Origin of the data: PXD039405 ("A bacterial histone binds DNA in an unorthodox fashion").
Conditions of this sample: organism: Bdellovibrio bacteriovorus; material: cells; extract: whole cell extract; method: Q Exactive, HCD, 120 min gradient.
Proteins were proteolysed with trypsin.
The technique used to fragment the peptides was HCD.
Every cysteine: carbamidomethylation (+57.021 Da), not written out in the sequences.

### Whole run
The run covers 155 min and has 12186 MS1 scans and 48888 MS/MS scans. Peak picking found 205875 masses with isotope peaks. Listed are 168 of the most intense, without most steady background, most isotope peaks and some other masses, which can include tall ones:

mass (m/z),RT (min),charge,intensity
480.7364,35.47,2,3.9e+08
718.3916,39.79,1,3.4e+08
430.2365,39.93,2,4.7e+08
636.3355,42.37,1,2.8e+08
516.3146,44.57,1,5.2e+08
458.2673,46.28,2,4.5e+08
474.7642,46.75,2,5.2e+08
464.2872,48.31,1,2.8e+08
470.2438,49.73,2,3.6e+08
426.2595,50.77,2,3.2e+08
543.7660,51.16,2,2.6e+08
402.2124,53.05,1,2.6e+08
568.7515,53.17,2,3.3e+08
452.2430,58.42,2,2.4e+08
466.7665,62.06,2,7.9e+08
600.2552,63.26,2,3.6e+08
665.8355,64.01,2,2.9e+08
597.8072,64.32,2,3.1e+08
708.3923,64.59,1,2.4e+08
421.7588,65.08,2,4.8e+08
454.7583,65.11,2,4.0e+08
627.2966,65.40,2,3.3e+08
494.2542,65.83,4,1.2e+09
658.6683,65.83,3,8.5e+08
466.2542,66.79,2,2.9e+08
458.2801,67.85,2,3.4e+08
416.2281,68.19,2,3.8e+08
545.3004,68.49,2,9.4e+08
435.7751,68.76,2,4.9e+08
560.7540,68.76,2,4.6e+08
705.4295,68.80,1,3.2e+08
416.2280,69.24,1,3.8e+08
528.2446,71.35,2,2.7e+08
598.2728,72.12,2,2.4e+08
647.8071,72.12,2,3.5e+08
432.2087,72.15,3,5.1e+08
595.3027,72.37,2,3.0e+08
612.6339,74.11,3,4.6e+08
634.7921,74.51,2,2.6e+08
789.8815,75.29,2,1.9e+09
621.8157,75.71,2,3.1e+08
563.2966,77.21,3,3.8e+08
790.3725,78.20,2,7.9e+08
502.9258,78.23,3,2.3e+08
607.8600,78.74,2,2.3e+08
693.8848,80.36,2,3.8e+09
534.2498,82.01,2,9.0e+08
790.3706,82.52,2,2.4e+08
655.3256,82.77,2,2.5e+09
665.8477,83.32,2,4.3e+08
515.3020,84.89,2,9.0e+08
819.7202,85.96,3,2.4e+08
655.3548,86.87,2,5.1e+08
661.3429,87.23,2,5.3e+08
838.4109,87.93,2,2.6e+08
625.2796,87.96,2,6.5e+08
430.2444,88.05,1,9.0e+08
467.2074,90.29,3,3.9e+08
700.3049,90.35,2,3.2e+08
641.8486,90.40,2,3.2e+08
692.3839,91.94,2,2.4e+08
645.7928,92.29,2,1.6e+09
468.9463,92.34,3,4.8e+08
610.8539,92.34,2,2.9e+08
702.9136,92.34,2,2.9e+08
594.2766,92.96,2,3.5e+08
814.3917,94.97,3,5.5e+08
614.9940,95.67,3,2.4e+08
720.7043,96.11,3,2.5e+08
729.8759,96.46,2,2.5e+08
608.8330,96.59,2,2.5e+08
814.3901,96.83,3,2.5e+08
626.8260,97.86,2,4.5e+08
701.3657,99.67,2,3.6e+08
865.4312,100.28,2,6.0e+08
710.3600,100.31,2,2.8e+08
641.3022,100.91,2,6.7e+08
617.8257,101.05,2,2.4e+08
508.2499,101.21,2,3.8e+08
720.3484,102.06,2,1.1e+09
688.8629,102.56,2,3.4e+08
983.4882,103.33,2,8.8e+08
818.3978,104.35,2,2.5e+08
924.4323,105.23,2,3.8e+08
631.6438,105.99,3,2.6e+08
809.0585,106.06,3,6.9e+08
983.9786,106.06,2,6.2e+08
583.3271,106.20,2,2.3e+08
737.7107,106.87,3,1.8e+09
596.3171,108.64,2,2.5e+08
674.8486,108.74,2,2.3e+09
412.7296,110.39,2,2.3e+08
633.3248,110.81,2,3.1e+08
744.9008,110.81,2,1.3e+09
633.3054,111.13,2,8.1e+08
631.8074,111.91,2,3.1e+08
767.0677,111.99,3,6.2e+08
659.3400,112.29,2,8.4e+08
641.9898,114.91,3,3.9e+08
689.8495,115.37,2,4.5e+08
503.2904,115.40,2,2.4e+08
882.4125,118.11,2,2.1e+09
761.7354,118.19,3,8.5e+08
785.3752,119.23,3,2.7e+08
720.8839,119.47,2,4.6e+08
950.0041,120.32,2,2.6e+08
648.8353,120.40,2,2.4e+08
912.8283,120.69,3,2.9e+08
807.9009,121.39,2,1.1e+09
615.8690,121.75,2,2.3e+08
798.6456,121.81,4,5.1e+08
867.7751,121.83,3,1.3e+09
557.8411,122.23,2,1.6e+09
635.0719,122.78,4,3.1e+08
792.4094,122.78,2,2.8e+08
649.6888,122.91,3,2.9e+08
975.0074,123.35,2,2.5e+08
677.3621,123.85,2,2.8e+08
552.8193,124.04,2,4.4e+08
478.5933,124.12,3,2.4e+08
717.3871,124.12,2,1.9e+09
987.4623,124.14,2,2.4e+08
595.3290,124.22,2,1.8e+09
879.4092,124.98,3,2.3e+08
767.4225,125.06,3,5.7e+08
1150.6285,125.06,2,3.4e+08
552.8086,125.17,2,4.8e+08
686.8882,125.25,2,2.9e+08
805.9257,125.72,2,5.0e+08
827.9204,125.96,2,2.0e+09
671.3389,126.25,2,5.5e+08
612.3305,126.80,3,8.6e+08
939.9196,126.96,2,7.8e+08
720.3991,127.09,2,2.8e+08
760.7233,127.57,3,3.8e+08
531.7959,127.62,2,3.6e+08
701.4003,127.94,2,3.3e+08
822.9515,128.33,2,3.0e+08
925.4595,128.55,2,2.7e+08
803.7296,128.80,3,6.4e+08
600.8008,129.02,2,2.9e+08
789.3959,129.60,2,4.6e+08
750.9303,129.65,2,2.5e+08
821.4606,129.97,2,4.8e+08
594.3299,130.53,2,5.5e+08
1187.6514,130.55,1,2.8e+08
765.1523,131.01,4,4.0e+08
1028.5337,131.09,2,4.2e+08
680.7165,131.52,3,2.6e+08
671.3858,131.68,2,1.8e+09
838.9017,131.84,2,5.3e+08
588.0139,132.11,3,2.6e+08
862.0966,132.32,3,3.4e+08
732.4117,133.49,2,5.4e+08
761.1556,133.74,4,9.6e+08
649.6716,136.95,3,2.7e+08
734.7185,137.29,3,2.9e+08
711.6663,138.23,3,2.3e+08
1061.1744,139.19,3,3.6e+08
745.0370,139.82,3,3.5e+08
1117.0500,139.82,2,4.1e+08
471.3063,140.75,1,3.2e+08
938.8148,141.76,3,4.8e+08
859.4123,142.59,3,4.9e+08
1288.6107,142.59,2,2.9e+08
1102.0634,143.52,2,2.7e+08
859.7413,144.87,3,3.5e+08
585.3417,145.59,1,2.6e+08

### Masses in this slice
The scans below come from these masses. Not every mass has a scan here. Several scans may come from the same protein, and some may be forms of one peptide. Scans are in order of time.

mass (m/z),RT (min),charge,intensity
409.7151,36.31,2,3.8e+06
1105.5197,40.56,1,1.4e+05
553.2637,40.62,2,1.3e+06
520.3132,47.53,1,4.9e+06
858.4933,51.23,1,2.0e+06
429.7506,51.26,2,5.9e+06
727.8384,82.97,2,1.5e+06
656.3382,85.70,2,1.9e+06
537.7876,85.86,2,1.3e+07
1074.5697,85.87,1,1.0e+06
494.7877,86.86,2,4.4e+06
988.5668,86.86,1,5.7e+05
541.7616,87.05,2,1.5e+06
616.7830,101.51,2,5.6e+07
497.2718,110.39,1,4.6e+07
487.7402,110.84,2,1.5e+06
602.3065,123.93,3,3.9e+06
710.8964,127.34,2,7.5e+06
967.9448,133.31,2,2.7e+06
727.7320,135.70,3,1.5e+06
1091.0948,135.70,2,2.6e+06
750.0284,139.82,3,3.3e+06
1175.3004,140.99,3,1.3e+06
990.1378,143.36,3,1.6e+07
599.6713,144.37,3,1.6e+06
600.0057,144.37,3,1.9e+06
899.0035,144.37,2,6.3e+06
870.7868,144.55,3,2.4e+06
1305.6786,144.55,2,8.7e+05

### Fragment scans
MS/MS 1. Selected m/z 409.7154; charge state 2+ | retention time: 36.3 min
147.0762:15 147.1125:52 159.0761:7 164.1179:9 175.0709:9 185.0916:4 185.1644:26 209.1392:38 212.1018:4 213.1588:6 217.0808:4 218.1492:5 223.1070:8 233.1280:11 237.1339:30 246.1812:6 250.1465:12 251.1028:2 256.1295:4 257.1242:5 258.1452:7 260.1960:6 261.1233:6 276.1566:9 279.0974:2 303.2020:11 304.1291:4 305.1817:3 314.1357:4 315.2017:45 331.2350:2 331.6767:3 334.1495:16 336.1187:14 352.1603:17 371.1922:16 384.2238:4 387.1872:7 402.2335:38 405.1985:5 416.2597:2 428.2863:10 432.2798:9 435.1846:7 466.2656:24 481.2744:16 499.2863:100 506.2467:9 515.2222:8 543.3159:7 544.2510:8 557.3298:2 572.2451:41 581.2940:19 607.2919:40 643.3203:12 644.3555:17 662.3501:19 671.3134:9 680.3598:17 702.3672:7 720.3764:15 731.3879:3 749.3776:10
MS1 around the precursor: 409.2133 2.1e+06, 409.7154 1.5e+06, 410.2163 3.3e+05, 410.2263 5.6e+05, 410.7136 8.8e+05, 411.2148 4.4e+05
Peak assignments: y(1) = 147.1125; y(2) = 218.1492; y(3) = 315.2017; y(4) = 428.2863; y(5) = 557.3298; y(6) = 644.3555; y(7) = 731.3879; b(2) = 175.0709; a(2) = 147.0762
Potential peptides:
1) SSSEIPAK | 98%
From: Metallopeptidase (Bd3547, Q6MHJ4)
Likely also present: HVDYGVK/2 at m/z 409.21, with b(2) = 237.1339; y(2) = 246.1812; y(3) = 303.2020; b(3) = 352.1603; y(4) = 466.2656; b(4) = 515.2222; b(5) = 572.2451; y(5) = 581.2940; b(6) = 671.3134; y(6) = 680.3598

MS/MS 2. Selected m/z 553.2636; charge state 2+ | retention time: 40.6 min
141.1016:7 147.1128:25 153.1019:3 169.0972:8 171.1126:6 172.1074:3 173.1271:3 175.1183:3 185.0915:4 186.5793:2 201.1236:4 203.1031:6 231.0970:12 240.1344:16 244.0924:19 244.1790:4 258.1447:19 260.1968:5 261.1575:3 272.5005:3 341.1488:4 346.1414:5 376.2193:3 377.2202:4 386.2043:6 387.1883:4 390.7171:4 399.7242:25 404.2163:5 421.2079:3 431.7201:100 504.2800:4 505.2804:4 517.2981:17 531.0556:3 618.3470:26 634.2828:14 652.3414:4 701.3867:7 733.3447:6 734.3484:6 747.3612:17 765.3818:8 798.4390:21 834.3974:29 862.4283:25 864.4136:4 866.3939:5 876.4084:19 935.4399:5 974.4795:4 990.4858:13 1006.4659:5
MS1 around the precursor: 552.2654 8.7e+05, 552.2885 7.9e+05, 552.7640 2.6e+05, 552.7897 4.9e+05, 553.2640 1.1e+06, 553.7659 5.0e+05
Peak assignments: y(1) = 147.1128; y(3) = 404.2163; y(4) = 517.2981; y(5) = 618.3470; y(6) = 765.3818; y(7) = 862.4283; y(7)++ = 431.7201; b(3) = 244.0924; b(4) = 341.1488; y(2)-H2O = 258.1447; y(3)-H2O = 386.2043; y(3)-NH3 = 387.1883; y(6)-CH4SO = 701.3867; y(6)-H2O = 747.3612; y(7)-CH4SO = 798.4390; y(7)-CH4SO++ = 399.7242; internal PM(+15.99)T = 346.1414
Potential peptides:
1) AGDPM(+15.99)TLQEK | 99%
From: Metallopeptidase (Bd3547, Q6MHJ4)
Likely also present: LGVTNDQTQK/2 at m/z 552.29, with b(2) = 171.1126; y(3) = 376.2193; y(4) = 504.2800; y(6) = 733.3447; y(7) = 834.3974; y(9) = 990.4858

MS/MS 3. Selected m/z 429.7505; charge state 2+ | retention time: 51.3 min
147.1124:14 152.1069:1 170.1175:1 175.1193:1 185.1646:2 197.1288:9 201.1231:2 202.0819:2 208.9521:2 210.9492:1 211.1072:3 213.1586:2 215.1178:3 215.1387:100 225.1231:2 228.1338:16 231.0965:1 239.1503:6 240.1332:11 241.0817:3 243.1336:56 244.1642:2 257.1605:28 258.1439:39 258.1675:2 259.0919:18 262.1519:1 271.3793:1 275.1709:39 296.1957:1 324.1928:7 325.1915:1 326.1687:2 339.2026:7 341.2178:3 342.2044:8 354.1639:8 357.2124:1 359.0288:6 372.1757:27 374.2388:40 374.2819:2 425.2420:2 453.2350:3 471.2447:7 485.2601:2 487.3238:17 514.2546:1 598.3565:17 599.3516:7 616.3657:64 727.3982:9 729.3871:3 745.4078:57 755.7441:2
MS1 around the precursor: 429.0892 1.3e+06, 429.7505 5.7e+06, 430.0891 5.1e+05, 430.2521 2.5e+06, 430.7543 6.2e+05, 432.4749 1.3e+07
Peak assignments: y(1) = 147.1124; y(2) = 275.1709; y(3) = 374.2388; y(4) = 487.3238; y(4)++ = 244.1642; y(5) = 616.3657; y(6) = 745.4078; b(2) = 243.1336; b(3) = 372.1757; b(4) = 485.2601; y(2)-H2O = 257.1605; y(2)-NH3 = 258.1439; y(3)-NH3 = 357.2124; y(5)-H2O = 598.3565; y(6)-H2O = 727.3982; b(2)-H2O = 225.1231; b(3)-H2O = 354.1639; a(2) = 215.1387; internal IV-CO = 185.1646; internal IV = 213.1586; internal VQ = 228.1338; internal EE-CO = 231.0965; internal EE-H2O = 241.0817; internal EE = 259.0919; internal EIV-H2O = 324.1928; internal IVQ = 341.2178; internal EIV = 342.2044; internal EEIV = 471.2447
Potential peptides:
1) LEEIVQK | 99%
From: Exodeoxyribonuclease 7 small subunit (xseB, Q6MR96)

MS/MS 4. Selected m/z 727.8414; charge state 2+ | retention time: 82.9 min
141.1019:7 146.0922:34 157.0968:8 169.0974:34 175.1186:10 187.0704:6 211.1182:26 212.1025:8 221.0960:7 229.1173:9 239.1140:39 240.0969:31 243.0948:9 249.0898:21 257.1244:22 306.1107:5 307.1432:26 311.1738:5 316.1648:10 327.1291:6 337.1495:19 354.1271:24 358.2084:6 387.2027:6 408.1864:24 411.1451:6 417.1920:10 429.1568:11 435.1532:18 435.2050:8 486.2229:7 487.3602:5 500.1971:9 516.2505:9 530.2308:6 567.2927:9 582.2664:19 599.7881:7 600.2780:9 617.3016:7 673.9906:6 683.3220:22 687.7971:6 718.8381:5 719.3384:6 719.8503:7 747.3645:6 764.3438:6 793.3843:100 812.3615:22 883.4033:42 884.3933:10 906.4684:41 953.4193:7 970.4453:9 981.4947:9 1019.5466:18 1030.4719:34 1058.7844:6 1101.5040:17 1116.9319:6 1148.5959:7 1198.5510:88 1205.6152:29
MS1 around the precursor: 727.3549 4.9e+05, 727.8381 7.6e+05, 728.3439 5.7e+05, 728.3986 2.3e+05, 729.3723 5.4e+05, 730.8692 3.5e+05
Peak assignments: y(2) = 307.1432; y(3) = 435.2050; y(4) = 582.2664; y(5) = 683.3220; y(6) = 812.3615; y(7) = 883.4033; y(8) = 1030.4719; y(9) = 1101.5040; y(10) = 1198.5510; y(10)++ = 599.7881; b(2) = 257.1244; y(3)-H2O = 417.1920; b(2)-H2O = 239.1140; b(2)-NH3 = 240.0969; b(3)-NH3 = 337.1495; b(4)-NH3 = 408.1864; prec-H2O++ = 718.8381; prec-NH3++ = 719.3384; internal PA-CO = 141.1019; internal PA = 169.0974; internal PAF = 316.1648; internal PAFA = 387.2027
Potential peptides:
1) QQPAFAETFQCK | 99%
From: Metallopeptidase (Bd3547, Q6MHJ4)

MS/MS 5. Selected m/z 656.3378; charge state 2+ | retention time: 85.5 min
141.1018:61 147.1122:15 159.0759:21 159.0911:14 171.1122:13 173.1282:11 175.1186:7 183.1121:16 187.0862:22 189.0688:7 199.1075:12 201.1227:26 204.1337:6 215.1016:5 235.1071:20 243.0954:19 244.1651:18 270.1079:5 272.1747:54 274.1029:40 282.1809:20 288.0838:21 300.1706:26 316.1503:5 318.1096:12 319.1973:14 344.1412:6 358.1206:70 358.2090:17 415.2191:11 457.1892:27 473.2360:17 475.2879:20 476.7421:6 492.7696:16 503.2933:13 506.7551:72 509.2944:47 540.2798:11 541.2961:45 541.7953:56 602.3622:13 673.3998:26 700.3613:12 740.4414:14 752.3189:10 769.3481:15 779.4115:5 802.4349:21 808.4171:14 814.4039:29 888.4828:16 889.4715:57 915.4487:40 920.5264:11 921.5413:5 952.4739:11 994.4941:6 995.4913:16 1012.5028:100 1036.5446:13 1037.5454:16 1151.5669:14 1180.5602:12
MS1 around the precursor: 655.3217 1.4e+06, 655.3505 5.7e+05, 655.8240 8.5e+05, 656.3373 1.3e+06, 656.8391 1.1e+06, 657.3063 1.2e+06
Peak assignments: y(1) = 147.1122; y(2) = 244.1651; y(3) = 358.2090; y(4) = 473.2360; y(6) = 700.3613; y(7) = 814.4039; y(8) = 915.4487; y(9) = 1012.5028; y(9)++ = 506.7551; b(2) = 300.1706; y(9)-H2O = 994.4941; a(2) = 272.1747; internal PTNNL = 540.2798; imm. W = 159.0911
Potential peptides:
1) LWPTNNLDNPK | 99%
From: Metallopeptidase (Bd3547, Q6MHJ4)
Likely also present: SADFSEAVQTVR/2 at m/z 655.32, with b(2) = 159.0759; y(1) = 175.1186; b(3) = 274.1029; y(4) = 503.2933; y(5) = 602.3622; y(6) = 673.3998; y(7) = 802.4349; y(8) = 889.4715; y(9) = 1036.5446; y(10) = 1151.5669

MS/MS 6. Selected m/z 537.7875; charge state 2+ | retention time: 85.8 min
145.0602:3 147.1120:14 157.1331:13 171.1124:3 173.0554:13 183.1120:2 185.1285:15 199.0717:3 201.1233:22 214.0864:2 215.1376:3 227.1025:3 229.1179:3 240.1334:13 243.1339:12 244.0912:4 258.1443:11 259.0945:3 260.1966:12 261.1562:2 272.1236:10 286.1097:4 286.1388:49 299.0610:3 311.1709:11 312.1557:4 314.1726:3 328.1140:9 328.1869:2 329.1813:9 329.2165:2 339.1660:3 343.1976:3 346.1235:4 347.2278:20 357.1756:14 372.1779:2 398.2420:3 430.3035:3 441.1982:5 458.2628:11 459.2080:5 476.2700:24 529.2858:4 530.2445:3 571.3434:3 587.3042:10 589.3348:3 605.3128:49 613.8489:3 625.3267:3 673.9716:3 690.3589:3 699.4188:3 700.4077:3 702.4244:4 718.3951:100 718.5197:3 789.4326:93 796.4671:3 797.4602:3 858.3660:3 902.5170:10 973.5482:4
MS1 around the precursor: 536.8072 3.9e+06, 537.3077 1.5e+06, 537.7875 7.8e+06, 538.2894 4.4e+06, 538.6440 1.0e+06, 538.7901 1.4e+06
Peak assignments: y(1) = 147.1120; y(2) = 260.1966; y(3) = 347.2278; y(4) = 476.2700; y(5) = 605.3128; y(6) = 718.3951; y(7) = 789.4326; y(8) = 902.5170; b(2) = 173.0554; b(3) = 286.1388; b(4) = 357.1756; y(3)-H2O = 329.2165; y(4)-H2O = 458.2628; y(5)-H2O = 587.3042; b(4)-H2O = 339.1660; a(2) = 145.0602; a(3) = 258.1443; a(4) = 329.1813; internal LA-CO = 157.1331; internal SL-H2O = 183.1120; internal LA = 185.1285; internal SL = 201.1233; internal LE-CO = 215.1376; internal DL = 229.1179; internal LE = 243.1339; internal ALE = 314.1726; internal EES-H2O = 328.1140; internal EES = 346.1235; internal LEE = 372.1779; internal LEES = 459.2080
Potential peptides:
1) GDLALEESLK | 99%
From: Exodeoxyribonuclease 7 small subunit (xseB, Q6MR96)

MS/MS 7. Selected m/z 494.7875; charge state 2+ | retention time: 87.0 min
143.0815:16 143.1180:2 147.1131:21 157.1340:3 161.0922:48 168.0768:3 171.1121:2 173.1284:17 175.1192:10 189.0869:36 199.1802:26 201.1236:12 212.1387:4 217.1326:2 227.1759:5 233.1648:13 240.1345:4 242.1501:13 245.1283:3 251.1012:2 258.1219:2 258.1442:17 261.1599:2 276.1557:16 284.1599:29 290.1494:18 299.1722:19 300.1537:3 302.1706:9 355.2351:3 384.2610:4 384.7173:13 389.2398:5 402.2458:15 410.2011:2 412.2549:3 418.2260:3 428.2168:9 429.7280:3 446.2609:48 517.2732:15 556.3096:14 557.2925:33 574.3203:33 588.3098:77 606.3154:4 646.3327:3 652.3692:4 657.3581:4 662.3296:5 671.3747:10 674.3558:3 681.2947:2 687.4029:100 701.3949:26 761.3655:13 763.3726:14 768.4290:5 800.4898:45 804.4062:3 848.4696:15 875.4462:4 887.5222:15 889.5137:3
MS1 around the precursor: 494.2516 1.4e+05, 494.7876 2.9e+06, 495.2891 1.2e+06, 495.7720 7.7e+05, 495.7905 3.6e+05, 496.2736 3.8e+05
Peak assignments: y(1) = 147.1131; y(2) = 276.1557; y(3) = 389.2398; y(4) = 446.2609; y(5) = 574.3203; y(6) = 687.4029; y(7) = 800.4898; y(8) = 887.5222; b(2) = 189.0869; b(3) = 302.1706; y(2)-H2O = 258.1442; y(5)-H2O = 556.3096; y(5)-NH3 = 557.2925; b(3)-H2O = 284.1599; a(2) = 161.0922; internal GL-CO = 143.1180; internal GL = 171.1121; internal SI-CO = 173.1284; internal IL-CO = 199.1802; internal SI = 201.1236; internal IL = 227.1759; internal LQ = 242.1501; internal LQG = 299.1722; internal GLE = 300.1537; internal ILQ = 355.2351; internal ILQG = 412.2549; internal QGLE = 428.2168
Potential peptides:
1) TSILQGLEK | 99%
From: Metallopeptidase (Bd3547, Q6MHJ4)
Likely also present: AAFIADLNR/2 at m/z 495.77, with b(2) = 143.0815; y(1) = 175.1192; b(3) = 290.1494; y(3) = 402.2458; y(4) = 517.2732; y(5) = 588.3098; y(6) = 701.3949

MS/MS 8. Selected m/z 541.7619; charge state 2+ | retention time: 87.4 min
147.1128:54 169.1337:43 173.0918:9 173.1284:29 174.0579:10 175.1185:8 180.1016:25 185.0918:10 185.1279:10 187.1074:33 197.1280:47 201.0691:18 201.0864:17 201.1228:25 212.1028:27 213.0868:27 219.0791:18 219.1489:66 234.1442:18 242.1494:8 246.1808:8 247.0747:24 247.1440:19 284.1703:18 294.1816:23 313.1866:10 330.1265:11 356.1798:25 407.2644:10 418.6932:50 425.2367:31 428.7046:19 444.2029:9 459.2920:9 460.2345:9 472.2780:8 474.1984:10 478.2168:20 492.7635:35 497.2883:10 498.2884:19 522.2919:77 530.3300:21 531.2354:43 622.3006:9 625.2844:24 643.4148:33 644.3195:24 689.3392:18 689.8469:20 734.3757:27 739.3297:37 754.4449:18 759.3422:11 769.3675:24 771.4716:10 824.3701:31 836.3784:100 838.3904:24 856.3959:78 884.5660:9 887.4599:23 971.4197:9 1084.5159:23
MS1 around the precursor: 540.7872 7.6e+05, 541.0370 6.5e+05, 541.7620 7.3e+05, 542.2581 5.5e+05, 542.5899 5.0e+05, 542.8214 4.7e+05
Peak assignments: y(1) = 147.1128; y(2) = 234.1442; y(4) = 478.2168; y(5) = 625.2844; y(6) = 739.3297; y(7) = 836.3784; y(7)++ = 418.6932; b(2) = 247.1440; a(2) = 219.1489; internal PNFD = 474.1984
Potential peptides:
1) VFPNFDESK | 99%
From: Metallopeptidase (Bd3547, Q6MHJ4)
Likely also present: MDPPVIDPDLSCHK/3 at m/z 541.92, with b(2) = 247.0747; y(2) = 284.1703; y(3) = 444.2029; y(4) = 531.2354; y(5) = 644.3195; y(6) = 759.3422; y(7) = 856.3959; y(8) = 971.4197; y(9) = 1084.5159

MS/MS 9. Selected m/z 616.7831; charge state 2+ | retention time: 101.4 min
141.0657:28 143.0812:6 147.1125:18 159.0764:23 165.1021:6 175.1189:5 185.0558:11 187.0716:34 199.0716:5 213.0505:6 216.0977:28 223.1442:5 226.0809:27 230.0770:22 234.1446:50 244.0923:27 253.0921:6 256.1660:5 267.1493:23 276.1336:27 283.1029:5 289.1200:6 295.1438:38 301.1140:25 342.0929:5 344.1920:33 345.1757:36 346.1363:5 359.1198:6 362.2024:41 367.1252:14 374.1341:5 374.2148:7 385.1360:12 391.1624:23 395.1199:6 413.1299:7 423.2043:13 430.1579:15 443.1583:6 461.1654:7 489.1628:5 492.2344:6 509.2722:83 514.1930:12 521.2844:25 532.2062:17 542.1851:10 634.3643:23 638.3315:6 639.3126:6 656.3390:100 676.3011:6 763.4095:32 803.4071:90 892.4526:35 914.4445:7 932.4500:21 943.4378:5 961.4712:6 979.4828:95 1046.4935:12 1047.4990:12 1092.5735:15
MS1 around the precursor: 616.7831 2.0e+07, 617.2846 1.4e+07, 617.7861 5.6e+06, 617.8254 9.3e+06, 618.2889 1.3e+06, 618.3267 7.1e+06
Peak assignments: y(1) = 175.1189; y(7) = 803.4071; y(8) = 932.4500; b(2) = 230.0770; b(3) = 301.1140; b(4) = 430.1579; b(9) = 943.4378; y(8)-H2O = 914.4445; b(2)-NH3 = 213.0505; b(3)-H2O = 283.1029; b(4)-NH3 = 413.1299
Potential peptides:
1) DNAERNGVSDR | 35%
From: Ribosomal protein L11 methyltransferase (prmA, P0A8T3, Escherichia coli), if the peptide is right

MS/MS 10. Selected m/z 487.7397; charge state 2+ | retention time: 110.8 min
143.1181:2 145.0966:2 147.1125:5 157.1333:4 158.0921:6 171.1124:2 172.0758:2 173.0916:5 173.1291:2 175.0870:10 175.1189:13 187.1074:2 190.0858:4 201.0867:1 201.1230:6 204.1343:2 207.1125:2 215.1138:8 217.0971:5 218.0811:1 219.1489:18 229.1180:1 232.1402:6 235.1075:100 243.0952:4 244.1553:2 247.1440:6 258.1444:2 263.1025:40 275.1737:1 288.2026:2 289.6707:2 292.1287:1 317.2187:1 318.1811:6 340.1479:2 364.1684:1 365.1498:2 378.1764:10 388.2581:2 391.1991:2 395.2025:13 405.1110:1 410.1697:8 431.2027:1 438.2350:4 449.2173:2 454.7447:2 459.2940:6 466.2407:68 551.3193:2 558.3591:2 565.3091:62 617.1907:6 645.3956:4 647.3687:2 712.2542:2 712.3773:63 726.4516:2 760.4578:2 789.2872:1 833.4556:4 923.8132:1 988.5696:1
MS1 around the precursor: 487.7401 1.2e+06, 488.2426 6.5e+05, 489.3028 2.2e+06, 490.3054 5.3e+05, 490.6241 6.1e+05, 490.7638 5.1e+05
Peak assignments: y(1) = 175.1189; y(2) = 232.1402; y(3) = 395.2025; y(4) = 466.2407; y(5) = 565.3091; y(6) = 712.3773; b(2) = 263.1025; b(3) = 410.1697; y(1)-NH3 = 158.0921; y(2)-NH3 = 215.1138; y(3)-NH3 = 378.1764; y(4)-NH3 = 449.2173; a(2) = 235.1075; internal VA-CO = 143.1181; internal VA = 171.1124; internal FV-CO = 219.1489; internal FV = 247.1440; internal AYG = 292.1287; internal FVA = 318.1811; internal VAYG = 391.1991
Potential peptides:
1) DFFVAYGR | 99%
From: Metallopeptidase (Bd3547, Q6MHJ4)

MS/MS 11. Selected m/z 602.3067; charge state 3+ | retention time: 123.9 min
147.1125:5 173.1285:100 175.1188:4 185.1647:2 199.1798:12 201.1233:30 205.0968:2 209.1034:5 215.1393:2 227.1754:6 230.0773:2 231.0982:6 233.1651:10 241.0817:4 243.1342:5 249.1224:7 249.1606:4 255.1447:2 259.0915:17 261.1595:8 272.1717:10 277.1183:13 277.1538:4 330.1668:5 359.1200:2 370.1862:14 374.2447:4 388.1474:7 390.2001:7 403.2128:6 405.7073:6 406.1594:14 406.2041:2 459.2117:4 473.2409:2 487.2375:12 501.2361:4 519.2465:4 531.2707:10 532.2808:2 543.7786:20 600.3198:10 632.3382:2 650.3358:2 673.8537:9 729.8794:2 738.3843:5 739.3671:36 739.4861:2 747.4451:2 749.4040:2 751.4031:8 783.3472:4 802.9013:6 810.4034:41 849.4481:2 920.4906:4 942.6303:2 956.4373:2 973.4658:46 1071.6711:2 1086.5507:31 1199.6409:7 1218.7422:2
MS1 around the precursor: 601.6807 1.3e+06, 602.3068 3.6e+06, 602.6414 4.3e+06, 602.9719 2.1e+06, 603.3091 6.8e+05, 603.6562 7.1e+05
Peak assignments: y(1) = 175.1188; y(2) = 272.1717; y(3) = 403.2128; y(4) = 531.2707; y(6) = 739.3671; y(6)++ = 370.1862; y(7) = 810.4034; y(7)++ = 405.7073; y(8) = 973.4658; y(8)++ = 487.2375; y(9) = 1086.5507; y(9)++ = 543.7786; y(10) = 1199.6409; y(10)++ = 600.3198; y(11)++ = 673.8537; y(12)++ = 738.3843; y(13)++ = 802.9013; b(2) = 201.1233; b(3) = 330.1668; b(4) = 459.2117; y(2)-NH3 = 255.1447; y(8)-NH3 = 956.4373; a(2) = 173.1285; internal IL-CO = 199.1798; internal AH = 209.1034; internal LE-CO = 215.1393; internal IL = 227.1754; internal EE-CO = 231.0982; internal FI-CO = 233.1651; internal EE-H2O = 241.0817; internal LE = 243.1342; internal EF-CO = 249.1224; internal LY-CO = 249.1606; internal EE = 259.0915; internal FI = 261.1595; internal EF = 277.1183; internal LY = 277.1538; internal FIL = 374.2447; internal EEF-H2O = 388.1474; internal EFI = 390.2001; internal EEF = 406.1594; internal LEEF = 519.2465
Potential peptides:
1) SLEEFILYAHAQMPR | 99%
From: Metallopeptidase (Bd3547, Q6MHJ4)

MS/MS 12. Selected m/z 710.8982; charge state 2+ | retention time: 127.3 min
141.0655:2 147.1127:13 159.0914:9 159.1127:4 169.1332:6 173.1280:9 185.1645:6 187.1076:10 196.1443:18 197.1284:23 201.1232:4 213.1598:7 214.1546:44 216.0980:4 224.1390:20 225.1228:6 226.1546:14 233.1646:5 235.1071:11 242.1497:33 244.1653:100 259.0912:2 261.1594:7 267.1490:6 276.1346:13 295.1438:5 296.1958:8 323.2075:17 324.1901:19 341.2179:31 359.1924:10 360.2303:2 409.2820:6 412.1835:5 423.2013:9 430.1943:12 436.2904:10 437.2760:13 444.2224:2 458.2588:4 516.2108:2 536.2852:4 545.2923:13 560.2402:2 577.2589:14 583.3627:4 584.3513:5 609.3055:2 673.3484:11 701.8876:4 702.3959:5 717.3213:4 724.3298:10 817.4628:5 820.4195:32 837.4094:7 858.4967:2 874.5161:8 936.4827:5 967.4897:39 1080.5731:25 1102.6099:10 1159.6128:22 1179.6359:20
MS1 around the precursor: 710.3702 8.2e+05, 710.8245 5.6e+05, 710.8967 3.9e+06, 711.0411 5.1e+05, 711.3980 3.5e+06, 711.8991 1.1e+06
Peak assignments: y(1) = 147.1127; y(2) = 244.1653; y(3) = 359.1924; y(4) = 458.2588; y(5) = 545.2923; y(6) = 673.3484; y(7) = 820.4195; y(8) = 967.4897; y(9) = 1080.5731; y(10) = 1179.6359; b(2) = 242.1497; b(3) = 341.2179; y(2)-H2O = 226.1546; b(2)-H2O = 224.1390; b(2)-NH3 = 225.1228; b(3)-H2O = 323.2075; b(3)-NH3 = 324.1901; b(4)-H2O = 436.2904; b(4)-NH3 = 437.2760; b(5)-H2O = 583.3627; b(10)-H2O = 1159.6128; a(2) = 214.1546; prec-H2O++ = 701.8876; internal SV-CO = 159.1127; internal LV-CO = 185.1645; internal SV = 187.1076; internal LV = 213.1598; internal QS = 216.0980; internal LF-CO = 233.1646; internal LF = 261.1594; internal FF-CO = 267.1490; internal FQ = 276.1346; internal FF = 295.1438; internal VLF = 360.2303; internal FFQ = 423.2013; internal QSVD = 430.1943; internal LFFQ = 536.2852
Potential peptides:
1) QLVLFFQSVDPK | 99%
From: Metallopeptidase (Bd3547, Q6MHJ4)

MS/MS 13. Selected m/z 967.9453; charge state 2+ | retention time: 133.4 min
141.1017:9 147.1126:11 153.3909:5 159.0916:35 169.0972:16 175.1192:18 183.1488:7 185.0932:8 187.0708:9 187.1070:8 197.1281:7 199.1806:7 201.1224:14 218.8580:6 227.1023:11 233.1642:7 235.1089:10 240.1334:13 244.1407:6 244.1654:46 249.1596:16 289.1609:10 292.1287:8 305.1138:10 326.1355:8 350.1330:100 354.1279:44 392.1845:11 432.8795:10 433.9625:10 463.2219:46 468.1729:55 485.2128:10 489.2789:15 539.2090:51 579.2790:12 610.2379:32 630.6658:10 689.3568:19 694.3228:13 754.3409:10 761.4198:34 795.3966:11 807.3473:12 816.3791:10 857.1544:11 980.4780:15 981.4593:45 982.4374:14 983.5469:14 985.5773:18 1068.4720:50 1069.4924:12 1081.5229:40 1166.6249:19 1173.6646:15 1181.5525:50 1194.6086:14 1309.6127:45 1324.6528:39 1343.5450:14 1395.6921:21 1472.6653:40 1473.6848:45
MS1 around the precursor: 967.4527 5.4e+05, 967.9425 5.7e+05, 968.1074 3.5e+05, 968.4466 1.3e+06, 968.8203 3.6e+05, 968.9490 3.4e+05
Peak assignments: y(1) = 147.1126; y(2) = 244.1654; y(5) = 579.2790; y(10) = 1068.4720; y(11) = 1181.5525; y(13) = 1309.6127; y(14) = 1472.6653; b(2) = 187.0708; b(3) = 350.1330; b(4) = 463.2219; b(7) = 754.3409; y(7)-H2O = 807.3473; internal YGA = 292.1287
Potential peptides:
1) DAYLYGALSGVMDDGYPK | 99%
From: Metallopeptidase (Bd3547, Q6MHJ4)

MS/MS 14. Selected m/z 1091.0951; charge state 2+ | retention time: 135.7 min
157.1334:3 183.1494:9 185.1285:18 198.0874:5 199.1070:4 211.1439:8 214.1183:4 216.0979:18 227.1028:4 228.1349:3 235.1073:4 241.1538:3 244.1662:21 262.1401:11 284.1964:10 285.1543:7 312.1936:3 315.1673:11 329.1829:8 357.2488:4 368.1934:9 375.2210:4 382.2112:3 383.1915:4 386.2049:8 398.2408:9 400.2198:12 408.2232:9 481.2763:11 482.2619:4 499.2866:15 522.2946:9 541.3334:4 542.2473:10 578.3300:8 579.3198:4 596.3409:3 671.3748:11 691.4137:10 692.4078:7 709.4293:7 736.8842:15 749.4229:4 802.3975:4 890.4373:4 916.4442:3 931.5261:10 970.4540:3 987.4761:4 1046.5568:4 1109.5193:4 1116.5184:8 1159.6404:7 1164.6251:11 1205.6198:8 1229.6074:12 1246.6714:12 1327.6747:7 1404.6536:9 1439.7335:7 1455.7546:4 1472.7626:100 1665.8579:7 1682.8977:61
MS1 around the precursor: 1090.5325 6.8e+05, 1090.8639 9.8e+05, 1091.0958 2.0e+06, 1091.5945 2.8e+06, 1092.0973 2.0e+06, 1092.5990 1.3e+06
Peak assignments: y(2) = 244.1662; y(3) = 357.2488; y(6) = 671.3748; y(8) = 931.5261; y(9) = 1046.5568; y(10) = 1159.6404; y(11) = 1246.6714; y(13) = 1472.7626; y(13)++ = 736.8842; y(15) = 1682.8977; b(2) = 185.1285; b(3) = 284.1964; b(4) = 398.2408; b(5) = 499.2866; b(6) = 596.3409; b(7) = 709.4293; y(13)-NH3 = 1455.7546; y(15)-NH3 = 1665.8579; b(5)-H2O = 481.2763; b(5)-NH3 = 482.2619; b(6)-H2O = 578.3300; b(6)-NH3 = 579.3198; b(7)-H2O = 691.4137; b(7)-NH3 = 692.4078; a(2) = 157.1334; internal PI-CO = 183.1494; internal NT-H2O = 198.0874; internal TP = 199.1070; internal PI = 211.1439; internal VN = 214.1183; internal NT = 216.0979; internal PE = 227.1028; internal LN = 228.1349; internal AVN = 285.1543; internal TPI = 312.1936; internal VNT = 315.1673; internal AVNT = 386.2049; internal PESLD = 542.2473
Potential peptides:
1) LAVNTPIPESLDFLNAELPK | 99%
From: Metallopeptidase (Bd3547, Q6MHJ4)

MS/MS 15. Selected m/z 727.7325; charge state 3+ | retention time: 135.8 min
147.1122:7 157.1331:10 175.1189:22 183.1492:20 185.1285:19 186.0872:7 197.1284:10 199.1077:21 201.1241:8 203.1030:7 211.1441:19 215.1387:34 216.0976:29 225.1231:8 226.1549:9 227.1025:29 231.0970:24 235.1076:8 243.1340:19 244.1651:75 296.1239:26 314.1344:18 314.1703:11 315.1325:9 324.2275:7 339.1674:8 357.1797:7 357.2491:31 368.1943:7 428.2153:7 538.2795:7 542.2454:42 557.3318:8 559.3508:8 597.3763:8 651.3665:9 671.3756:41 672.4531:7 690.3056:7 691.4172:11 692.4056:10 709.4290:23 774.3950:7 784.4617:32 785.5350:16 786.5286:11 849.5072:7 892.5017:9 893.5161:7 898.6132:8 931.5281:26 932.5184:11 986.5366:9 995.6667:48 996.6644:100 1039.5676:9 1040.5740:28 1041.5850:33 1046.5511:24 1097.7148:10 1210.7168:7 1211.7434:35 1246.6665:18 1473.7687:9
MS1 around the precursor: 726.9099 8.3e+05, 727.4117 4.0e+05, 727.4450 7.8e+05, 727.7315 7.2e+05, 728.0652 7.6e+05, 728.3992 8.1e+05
Same neutral mass as scan 14, at another charge and at about the same time. Shared peaks include scan 14's b(2), b(7), y(2), y(3), y(6), y(8), y(9) and y(11).
Peak assignments: y(1) = 147.1122; y(2) = 244.1651; y(3) = 357.2491; y(5) = 557.3318; y(6) = 671.3756; y(7) = 784.4617; y(8) = 931.5281; y(9) = 1046.5511; y(11) = 1246.6665; b(2) = 185.1285; b(7) = 709.4290; y(2)-H2O = 226.1549; b(7)-H2O = 691.4172; b(7)-NH3 = 692.4056; a(2) = 157.1331; internal PES-H2O = 296.1239; internal PES = 314.1344; internal AEL = 314.1703; internal NAE = 315.1325; internal LNAE = 428.2153; internal PESLD = 542.2454
Potential peptides:
1) LAVNTPIPESLDFLNAELPK | 99%
From: Metallopeptidase (Bd3547, Q6MHJ4)

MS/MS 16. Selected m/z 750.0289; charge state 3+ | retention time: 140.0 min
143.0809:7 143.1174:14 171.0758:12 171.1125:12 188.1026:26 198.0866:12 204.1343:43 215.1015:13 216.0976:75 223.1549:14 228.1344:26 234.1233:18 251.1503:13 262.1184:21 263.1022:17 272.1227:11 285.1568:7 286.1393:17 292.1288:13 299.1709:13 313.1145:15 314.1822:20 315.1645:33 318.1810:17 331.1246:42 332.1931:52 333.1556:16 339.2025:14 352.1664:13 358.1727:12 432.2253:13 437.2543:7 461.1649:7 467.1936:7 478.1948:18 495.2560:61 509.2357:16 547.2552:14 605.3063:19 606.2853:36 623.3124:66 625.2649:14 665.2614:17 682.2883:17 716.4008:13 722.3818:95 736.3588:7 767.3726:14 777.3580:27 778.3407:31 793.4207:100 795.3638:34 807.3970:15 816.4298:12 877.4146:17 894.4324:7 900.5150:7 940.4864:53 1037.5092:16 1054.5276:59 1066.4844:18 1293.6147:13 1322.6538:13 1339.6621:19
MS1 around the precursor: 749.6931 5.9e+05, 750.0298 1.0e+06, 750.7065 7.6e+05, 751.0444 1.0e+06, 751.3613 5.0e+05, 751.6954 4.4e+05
Peak assignments: nothing assigned
Potential peptides: no confident match

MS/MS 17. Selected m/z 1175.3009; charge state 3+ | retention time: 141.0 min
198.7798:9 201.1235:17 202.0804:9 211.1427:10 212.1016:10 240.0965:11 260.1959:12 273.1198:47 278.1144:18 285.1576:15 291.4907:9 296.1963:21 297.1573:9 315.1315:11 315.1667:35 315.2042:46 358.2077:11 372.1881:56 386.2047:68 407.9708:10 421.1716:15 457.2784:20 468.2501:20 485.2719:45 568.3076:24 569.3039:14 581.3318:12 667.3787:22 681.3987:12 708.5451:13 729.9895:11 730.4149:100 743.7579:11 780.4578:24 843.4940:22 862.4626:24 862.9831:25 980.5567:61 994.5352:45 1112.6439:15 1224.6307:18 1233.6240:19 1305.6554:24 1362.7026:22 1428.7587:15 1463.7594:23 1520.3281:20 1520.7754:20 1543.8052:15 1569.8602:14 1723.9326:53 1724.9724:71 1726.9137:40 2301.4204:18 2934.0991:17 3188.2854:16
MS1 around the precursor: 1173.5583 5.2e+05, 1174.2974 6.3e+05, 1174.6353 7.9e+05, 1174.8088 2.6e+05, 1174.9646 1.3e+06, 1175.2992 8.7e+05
Peak assignments: y(2) = 260.1959; y(6) = 730.4149; y(7) = 843.4940; y(8) = 980.5567; y(14) = 1723.9326; y(14)++ = 862.4626; y(22)++ = 1305.6554; b(2) = 201.1235; b(3) = 315.1667; b(4) = 386.2047; b(5) = 485.2719; b(3)-H2O = 297.1573; b(5)-NH3 = 468.2501; b(6)-NH3 = 581.3318; b(7)-H2O = 681.3987; b(8)-H2O = 780.4578; a(4) = 358.2077; a(5) = 457.2784; internal SNA = 273.1198; internal QGE = 315.1315; internal SNAV = 372.1881; internal YEQ = 421.1716
Potential peptides:
1) ISNAVLTVLEQQGEDLSPLYEQIHLPMELLK picked at isotope +3 | 90%
From: Uncharacterized protein (Bd0794, Q6MPQ3)

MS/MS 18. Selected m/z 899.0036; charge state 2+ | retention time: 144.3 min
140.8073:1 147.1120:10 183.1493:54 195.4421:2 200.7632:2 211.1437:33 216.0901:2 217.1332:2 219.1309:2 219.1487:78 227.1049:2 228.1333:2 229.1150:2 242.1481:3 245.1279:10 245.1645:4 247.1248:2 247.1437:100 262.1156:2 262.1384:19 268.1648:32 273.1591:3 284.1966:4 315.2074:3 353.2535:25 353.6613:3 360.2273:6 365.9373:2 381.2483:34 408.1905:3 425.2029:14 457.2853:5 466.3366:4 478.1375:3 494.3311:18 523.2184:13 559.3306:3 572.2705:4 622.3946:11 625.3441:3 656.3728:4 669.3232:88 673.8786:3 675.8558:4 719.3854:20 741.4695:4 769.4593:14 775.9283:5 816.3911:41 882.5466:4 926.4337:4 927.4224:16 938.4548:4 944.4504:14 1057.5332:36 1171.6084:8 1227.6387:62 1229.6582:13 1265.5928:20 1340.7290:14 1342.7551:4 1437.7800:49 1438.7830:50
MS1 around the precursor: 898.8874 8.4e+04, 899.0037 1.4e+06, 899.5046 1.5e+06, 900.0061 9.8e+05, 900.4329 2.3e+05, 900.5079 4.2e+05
Peak assignments: y(1) = 147.1120; y(2) = 262.1384; y(3) = 425.2029; y(4) = 572.2705; y(5) = 669.3232; y(6) = 816.3911; y(7) = 944.4504; y(8) = 1057.5332; y(10) = 1227.6387; y(11) = 1340.7290; y(12) = 1437.7800; y(12)++ = 719.3854; y(13)++ = 775.9283; b(2) = 247.1437; b(3) = 360.2273; y(7)-H2O = 926.4337; y(7)-NH3 = 927.4224; a(2) = 219.1487; internal LP-CO = 183.1493; internal LP = 211.1437; internal FP-CO = 217.1332; internal LQ = 242.1481; internal FP = 245.1279; internal PIG = 268.1648; internal IGI = 284.1966; internal LPIG = 381.2483; internal PFY = 408.1905; internal PIGIL = 494.3311; internal PFYD = 523.2184; internal PIGILQ = 622.3946; y(12) isotope = 1438.7830
Potential peptides:
1) FVLPIGILQFPFYDK | 99%
From: Metallopeptidase (Bd3547, Q6MHJ4)

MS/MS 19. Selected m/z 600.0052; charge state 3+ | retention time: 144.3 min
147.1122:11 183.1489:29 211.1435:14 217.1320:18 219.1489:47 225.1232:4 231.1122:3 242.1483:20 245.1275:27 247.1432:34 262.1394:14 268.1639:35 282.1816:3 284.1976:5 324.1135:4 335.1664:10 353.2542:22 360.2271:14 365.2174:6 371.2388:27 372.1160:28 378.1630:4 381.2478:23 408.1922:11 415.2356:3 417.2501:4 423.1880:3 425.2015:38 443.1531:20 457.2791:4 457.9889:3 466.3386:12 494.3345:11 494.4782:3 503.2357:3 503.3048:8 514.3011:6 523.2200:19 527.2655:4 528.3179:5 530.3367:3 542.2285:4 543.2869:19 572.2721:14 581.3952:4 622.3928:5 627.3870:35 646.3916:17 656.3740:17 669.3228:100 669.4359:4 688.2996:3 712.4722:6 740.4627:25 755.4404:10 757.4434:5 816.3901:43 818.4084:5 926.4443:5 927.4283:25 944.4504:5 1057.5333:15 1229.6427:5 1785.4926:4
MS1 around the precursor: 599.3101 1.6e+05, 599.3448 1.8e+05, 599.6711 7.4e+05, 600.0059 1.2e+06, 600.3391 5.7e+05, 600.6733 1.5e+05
Peak assignments: y(1) = 147.1122; y(2) = 262.1394; y(3) = 425.2015; y(4) = 572.2721; y(5) = 669.3228; y(5)++ = 335.1664; y(6) = 816.3901; y(7) = 944.4504; y(8) = 1057.5333; b(2) = 247.1432; b(3) = 360.2271; b(4) = 457.2791; b(6) = 627.3870; b(7) = 740.4627; y(7)-H2O = 926.4443; y(7)-NH3 = 927.4283; a(2) = 219.1489; a(7) = 712.4722; internal LP-CO = 183.1489; internal LP = 211.1435; internal FP-CO = 217.1320; internal LQ = 242.1483; internal FP = 245.1275; internal PIG = 268.1639; internal IGI = 284.1976; internal LPIG = 381.2478; internal PFY = 408.1922; internal PIGIL = 494.3345; internal PFYD = 523.2200; internal PIGILQ = 622.3928
Potential peptides:
1) FVLPIGILQFPFYDK picked at isotope +1 | 99%
From: Metallopeptidase (Bd3547, Q6MHJ4)

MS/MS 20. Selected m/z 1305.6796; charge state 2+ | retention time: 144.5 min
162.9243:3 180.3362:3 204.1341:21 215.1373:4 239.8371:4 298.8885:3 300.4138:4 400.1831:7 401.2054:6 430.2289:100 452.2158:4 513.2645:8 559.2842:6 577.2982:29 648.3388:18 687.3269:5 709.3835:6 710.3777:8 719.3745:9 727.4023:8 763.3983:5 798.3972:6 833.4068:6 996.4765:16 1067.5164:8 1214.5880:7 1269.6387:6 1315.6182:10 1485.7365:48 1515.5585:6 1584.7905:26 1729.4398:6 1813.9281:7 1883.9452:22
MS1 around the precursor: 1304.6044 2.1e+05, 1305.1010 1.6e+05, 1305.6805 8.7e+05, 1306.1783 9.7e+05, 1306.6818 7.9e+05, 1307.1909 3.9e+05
Peak assignments: y(2) = 204.1341; y(4) = 430.2289; y(5) = 577.2982; y(6) = 648.3388; y(7) = 719.3745; y(8) = 833.4068; y(9) = 996.4765; y(10) = 1067.5164; y(11) = 1214.5880; y(12) = 1315.6182; y(14) = 1485.7365; y(15) = 1584.7905; y(18) = 1883.9452; b(2) = 215.1373; b(7) = 727.4023; y(5)-H2O = 559.2842; b(7)-H2O = 709.3835; b(7)-NH3 = 710.3777; internal GENV = 400.1831; internal TLGE = 401.2054
Potential peptides:
1) LTLGENVADLVGLTFAYNAAFPEGK | 99%
From: Metallopeptidase (Bd3547, Q6MHJ4)

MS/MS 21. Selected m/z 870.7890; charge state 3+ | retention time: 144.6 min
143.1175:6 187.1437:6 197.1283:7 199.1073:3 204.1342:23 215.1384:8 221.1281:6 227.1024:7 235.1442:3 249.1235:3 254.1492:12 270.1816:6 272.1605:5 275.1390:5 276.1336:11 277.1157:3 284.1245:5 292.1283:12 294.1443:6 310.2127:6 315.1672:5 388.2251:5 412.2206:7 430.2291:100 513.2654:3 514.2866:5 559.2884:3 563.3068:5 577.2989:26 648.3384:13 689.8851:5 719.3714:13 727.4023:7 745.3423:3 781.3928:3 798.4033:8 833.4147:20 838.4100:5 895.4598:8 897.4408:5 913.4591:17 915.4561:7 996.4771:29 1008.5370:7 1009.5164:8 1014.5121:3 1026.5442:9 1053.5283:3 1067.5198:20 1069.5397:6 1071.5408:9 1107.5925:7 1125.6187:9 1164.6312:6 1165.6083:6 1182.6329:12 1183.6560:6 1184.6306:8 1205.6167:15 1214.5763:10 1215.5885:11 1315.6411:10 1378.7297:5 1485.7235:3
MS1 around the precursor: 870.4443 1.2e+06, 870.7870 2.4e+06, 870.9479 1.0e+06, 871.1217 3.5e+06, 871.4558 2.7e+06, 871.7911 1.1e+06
Same neutral mass as scan 20, at another charge and at about the same time. Recurring here: that scan's y(6), y(7), y(8), y(9), y(10), y(11), y(12) and y(14).
Peak assignments: y(2) = 204.1342; y(4) = 430.2291; y(5) = 577.2989; y(6) = 648.3384; y(7) = 719.3714; y(8) = 833.4147; y(9) = 996.4771; y(10) = 1067.5198; y(11) = 1214.5763; y(12) = 1315.6411; y(14) = 1485.7235; b(2) = 215.1384; b(5) = 514.2866; b(7) = 727.4023; b(9) = 913.4591; b(10) = 1026.5442; b(11) = 1125.6187; b(12) = 1182.6329; y(3)-H2O = 315.1672; y(4)-H2O = 412.2206; y(5)-H2O = 559.2884; b(2)-H2O = 197.1283; b(3)-H2O = 310.2127; b(9)-H2O = 895.4598; b(10)-H2O = 1008.5370; b(10)-NH3 = 1009.5164; b(11)-H2O = 1107.5925; b(12)-H2O = 1164.6312; b(12)-NH3 = 1165.6083; a(2) = 187.1437; internal PE-CO = 199.1073; internal TF-CO = 221.1281; internal PE = 227.1024; internal TF = 249.1235; internal TLG-H2O = 254.1492; internal LVG = 270.1816; internal TLG = 272.1605; internal PEG = 284.1245; y(11) isotope = 1215.5885
Potential peptides:
1) LTLGENVADLVGLTFAYNAAFPEGK | 99%
From: Metallopeptidase (Bd3547, Q6MHJ4)

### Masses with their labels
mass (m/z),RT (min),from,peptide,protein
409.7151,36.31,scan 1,SSSEIPAK,Metallopeptidase (Q6MHJ4)
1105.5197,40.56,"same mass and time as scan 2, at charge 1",AGDPM(+15.99)TLQEK,Metallopeptidase (Q6MHJ4)
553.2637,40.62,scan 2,AGDPM(+15.99)TLQEK,Metallopeptidase (Q6MHJ4)
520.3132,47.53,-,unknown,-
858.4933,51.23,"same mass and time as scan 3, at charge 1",LEEIVQK,xseB
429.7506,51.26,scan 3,LEEIVQK,xseB
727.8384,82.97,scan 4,QQPAFAETFQCK,Metallopeptidase (Q6MHJ4)
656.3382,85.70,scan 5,LWPTNNLDNPK,Metallopeptidase (Q6MHJ4)
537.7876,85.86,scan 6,GDLALEESLK,xseB
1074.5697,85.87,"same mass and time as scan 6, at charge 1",GDLALEESLK,xseB
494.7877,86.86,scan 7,TSILQGLEK,Metallopeptidase (Q6MHJ4)
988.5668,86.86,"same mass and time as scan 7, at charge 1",TSILQGLEK,Metallopeptidase (Q6MHJ4)
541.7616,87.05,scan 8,VFPNFDESK,Metallopeptidase (Q6MHJ4)
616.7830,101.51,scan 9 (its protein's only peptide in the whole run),DNAERNGVSDR (only a guess),"prmA, if the peptide is right (rests on one peptide)"
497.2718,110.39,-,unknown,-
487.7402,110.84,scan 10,DFFVAYGR,Metallopeptidase (Q6MHJ4)
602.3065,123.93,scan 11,SLEEFILYAHAQMPR,Metallopeptidase (Q6MHJ4)
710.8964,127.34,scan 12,QLVLFFQSVDPK,Metallopeptidase (Q6MHJ4)
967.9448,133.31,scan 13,DAYLYGALSGVMDDGYPK,Metallopeptidase (Q6MHJ4)
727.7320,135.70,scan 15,LAVNTPIPESLDFLNAELPK,Metallopeptidase (Q6MHJ4)
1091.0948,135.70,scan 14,LAVNTPIPESLDFLNAELPK,Metallopeptidase (Q6MHJ4)
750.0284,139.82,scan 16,unknown,-
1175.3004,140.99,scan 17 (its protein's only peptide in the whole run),ISNAVLTVLEQQGEDLSPLYEQIHLPMELLK picked at isotope +3,Uncharacterized protein (Q6MPQ3) (rests on one peptide)
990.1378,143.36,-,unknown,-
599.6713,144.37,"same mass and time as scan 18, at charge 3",FVLPIGILQFPFYDK,Metallopeptidase (Q6MHJ4)
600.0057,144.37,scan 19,FVLPIGILQFPFYDK picked at isotope +1,Metallopeptidase (Q6MHJ4)
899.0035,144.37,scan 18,FVLPIGILQFPFYDK,Metallopeptidase (Q6MHJ4)
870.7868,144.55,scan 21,LTLGENVADLVGLTFAYNAAFPEGK,Metallopeptidase (Q6MHJ4)
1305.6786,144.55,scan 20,LTLGENVADLVGLTFAYNAAFPEGK,Metallopeptidase (Q6MHJ4)

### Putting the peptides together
- Scans 1, 2, 4, 5, 7, 8, 10, 11, 12, 13, 14, 15, 18, 19, 20 and 21: 13 peptides of Metallopeptidase (Bd3547, Q6MHJ4). These scans cover residues 24-31, 135-149, 157-167, 198-209, 274-293, 301-318, 364-372, 382-390, 481-495, 563-587, 595-602 and 635-656 of its 662 residues.
- Scans 3 and 6: 2 peptides of Exodeoxyribonuclease 7 small subunit (xseB, Q6MR96). These scans cover residues 10-16 and 20-29 of its 74 residues.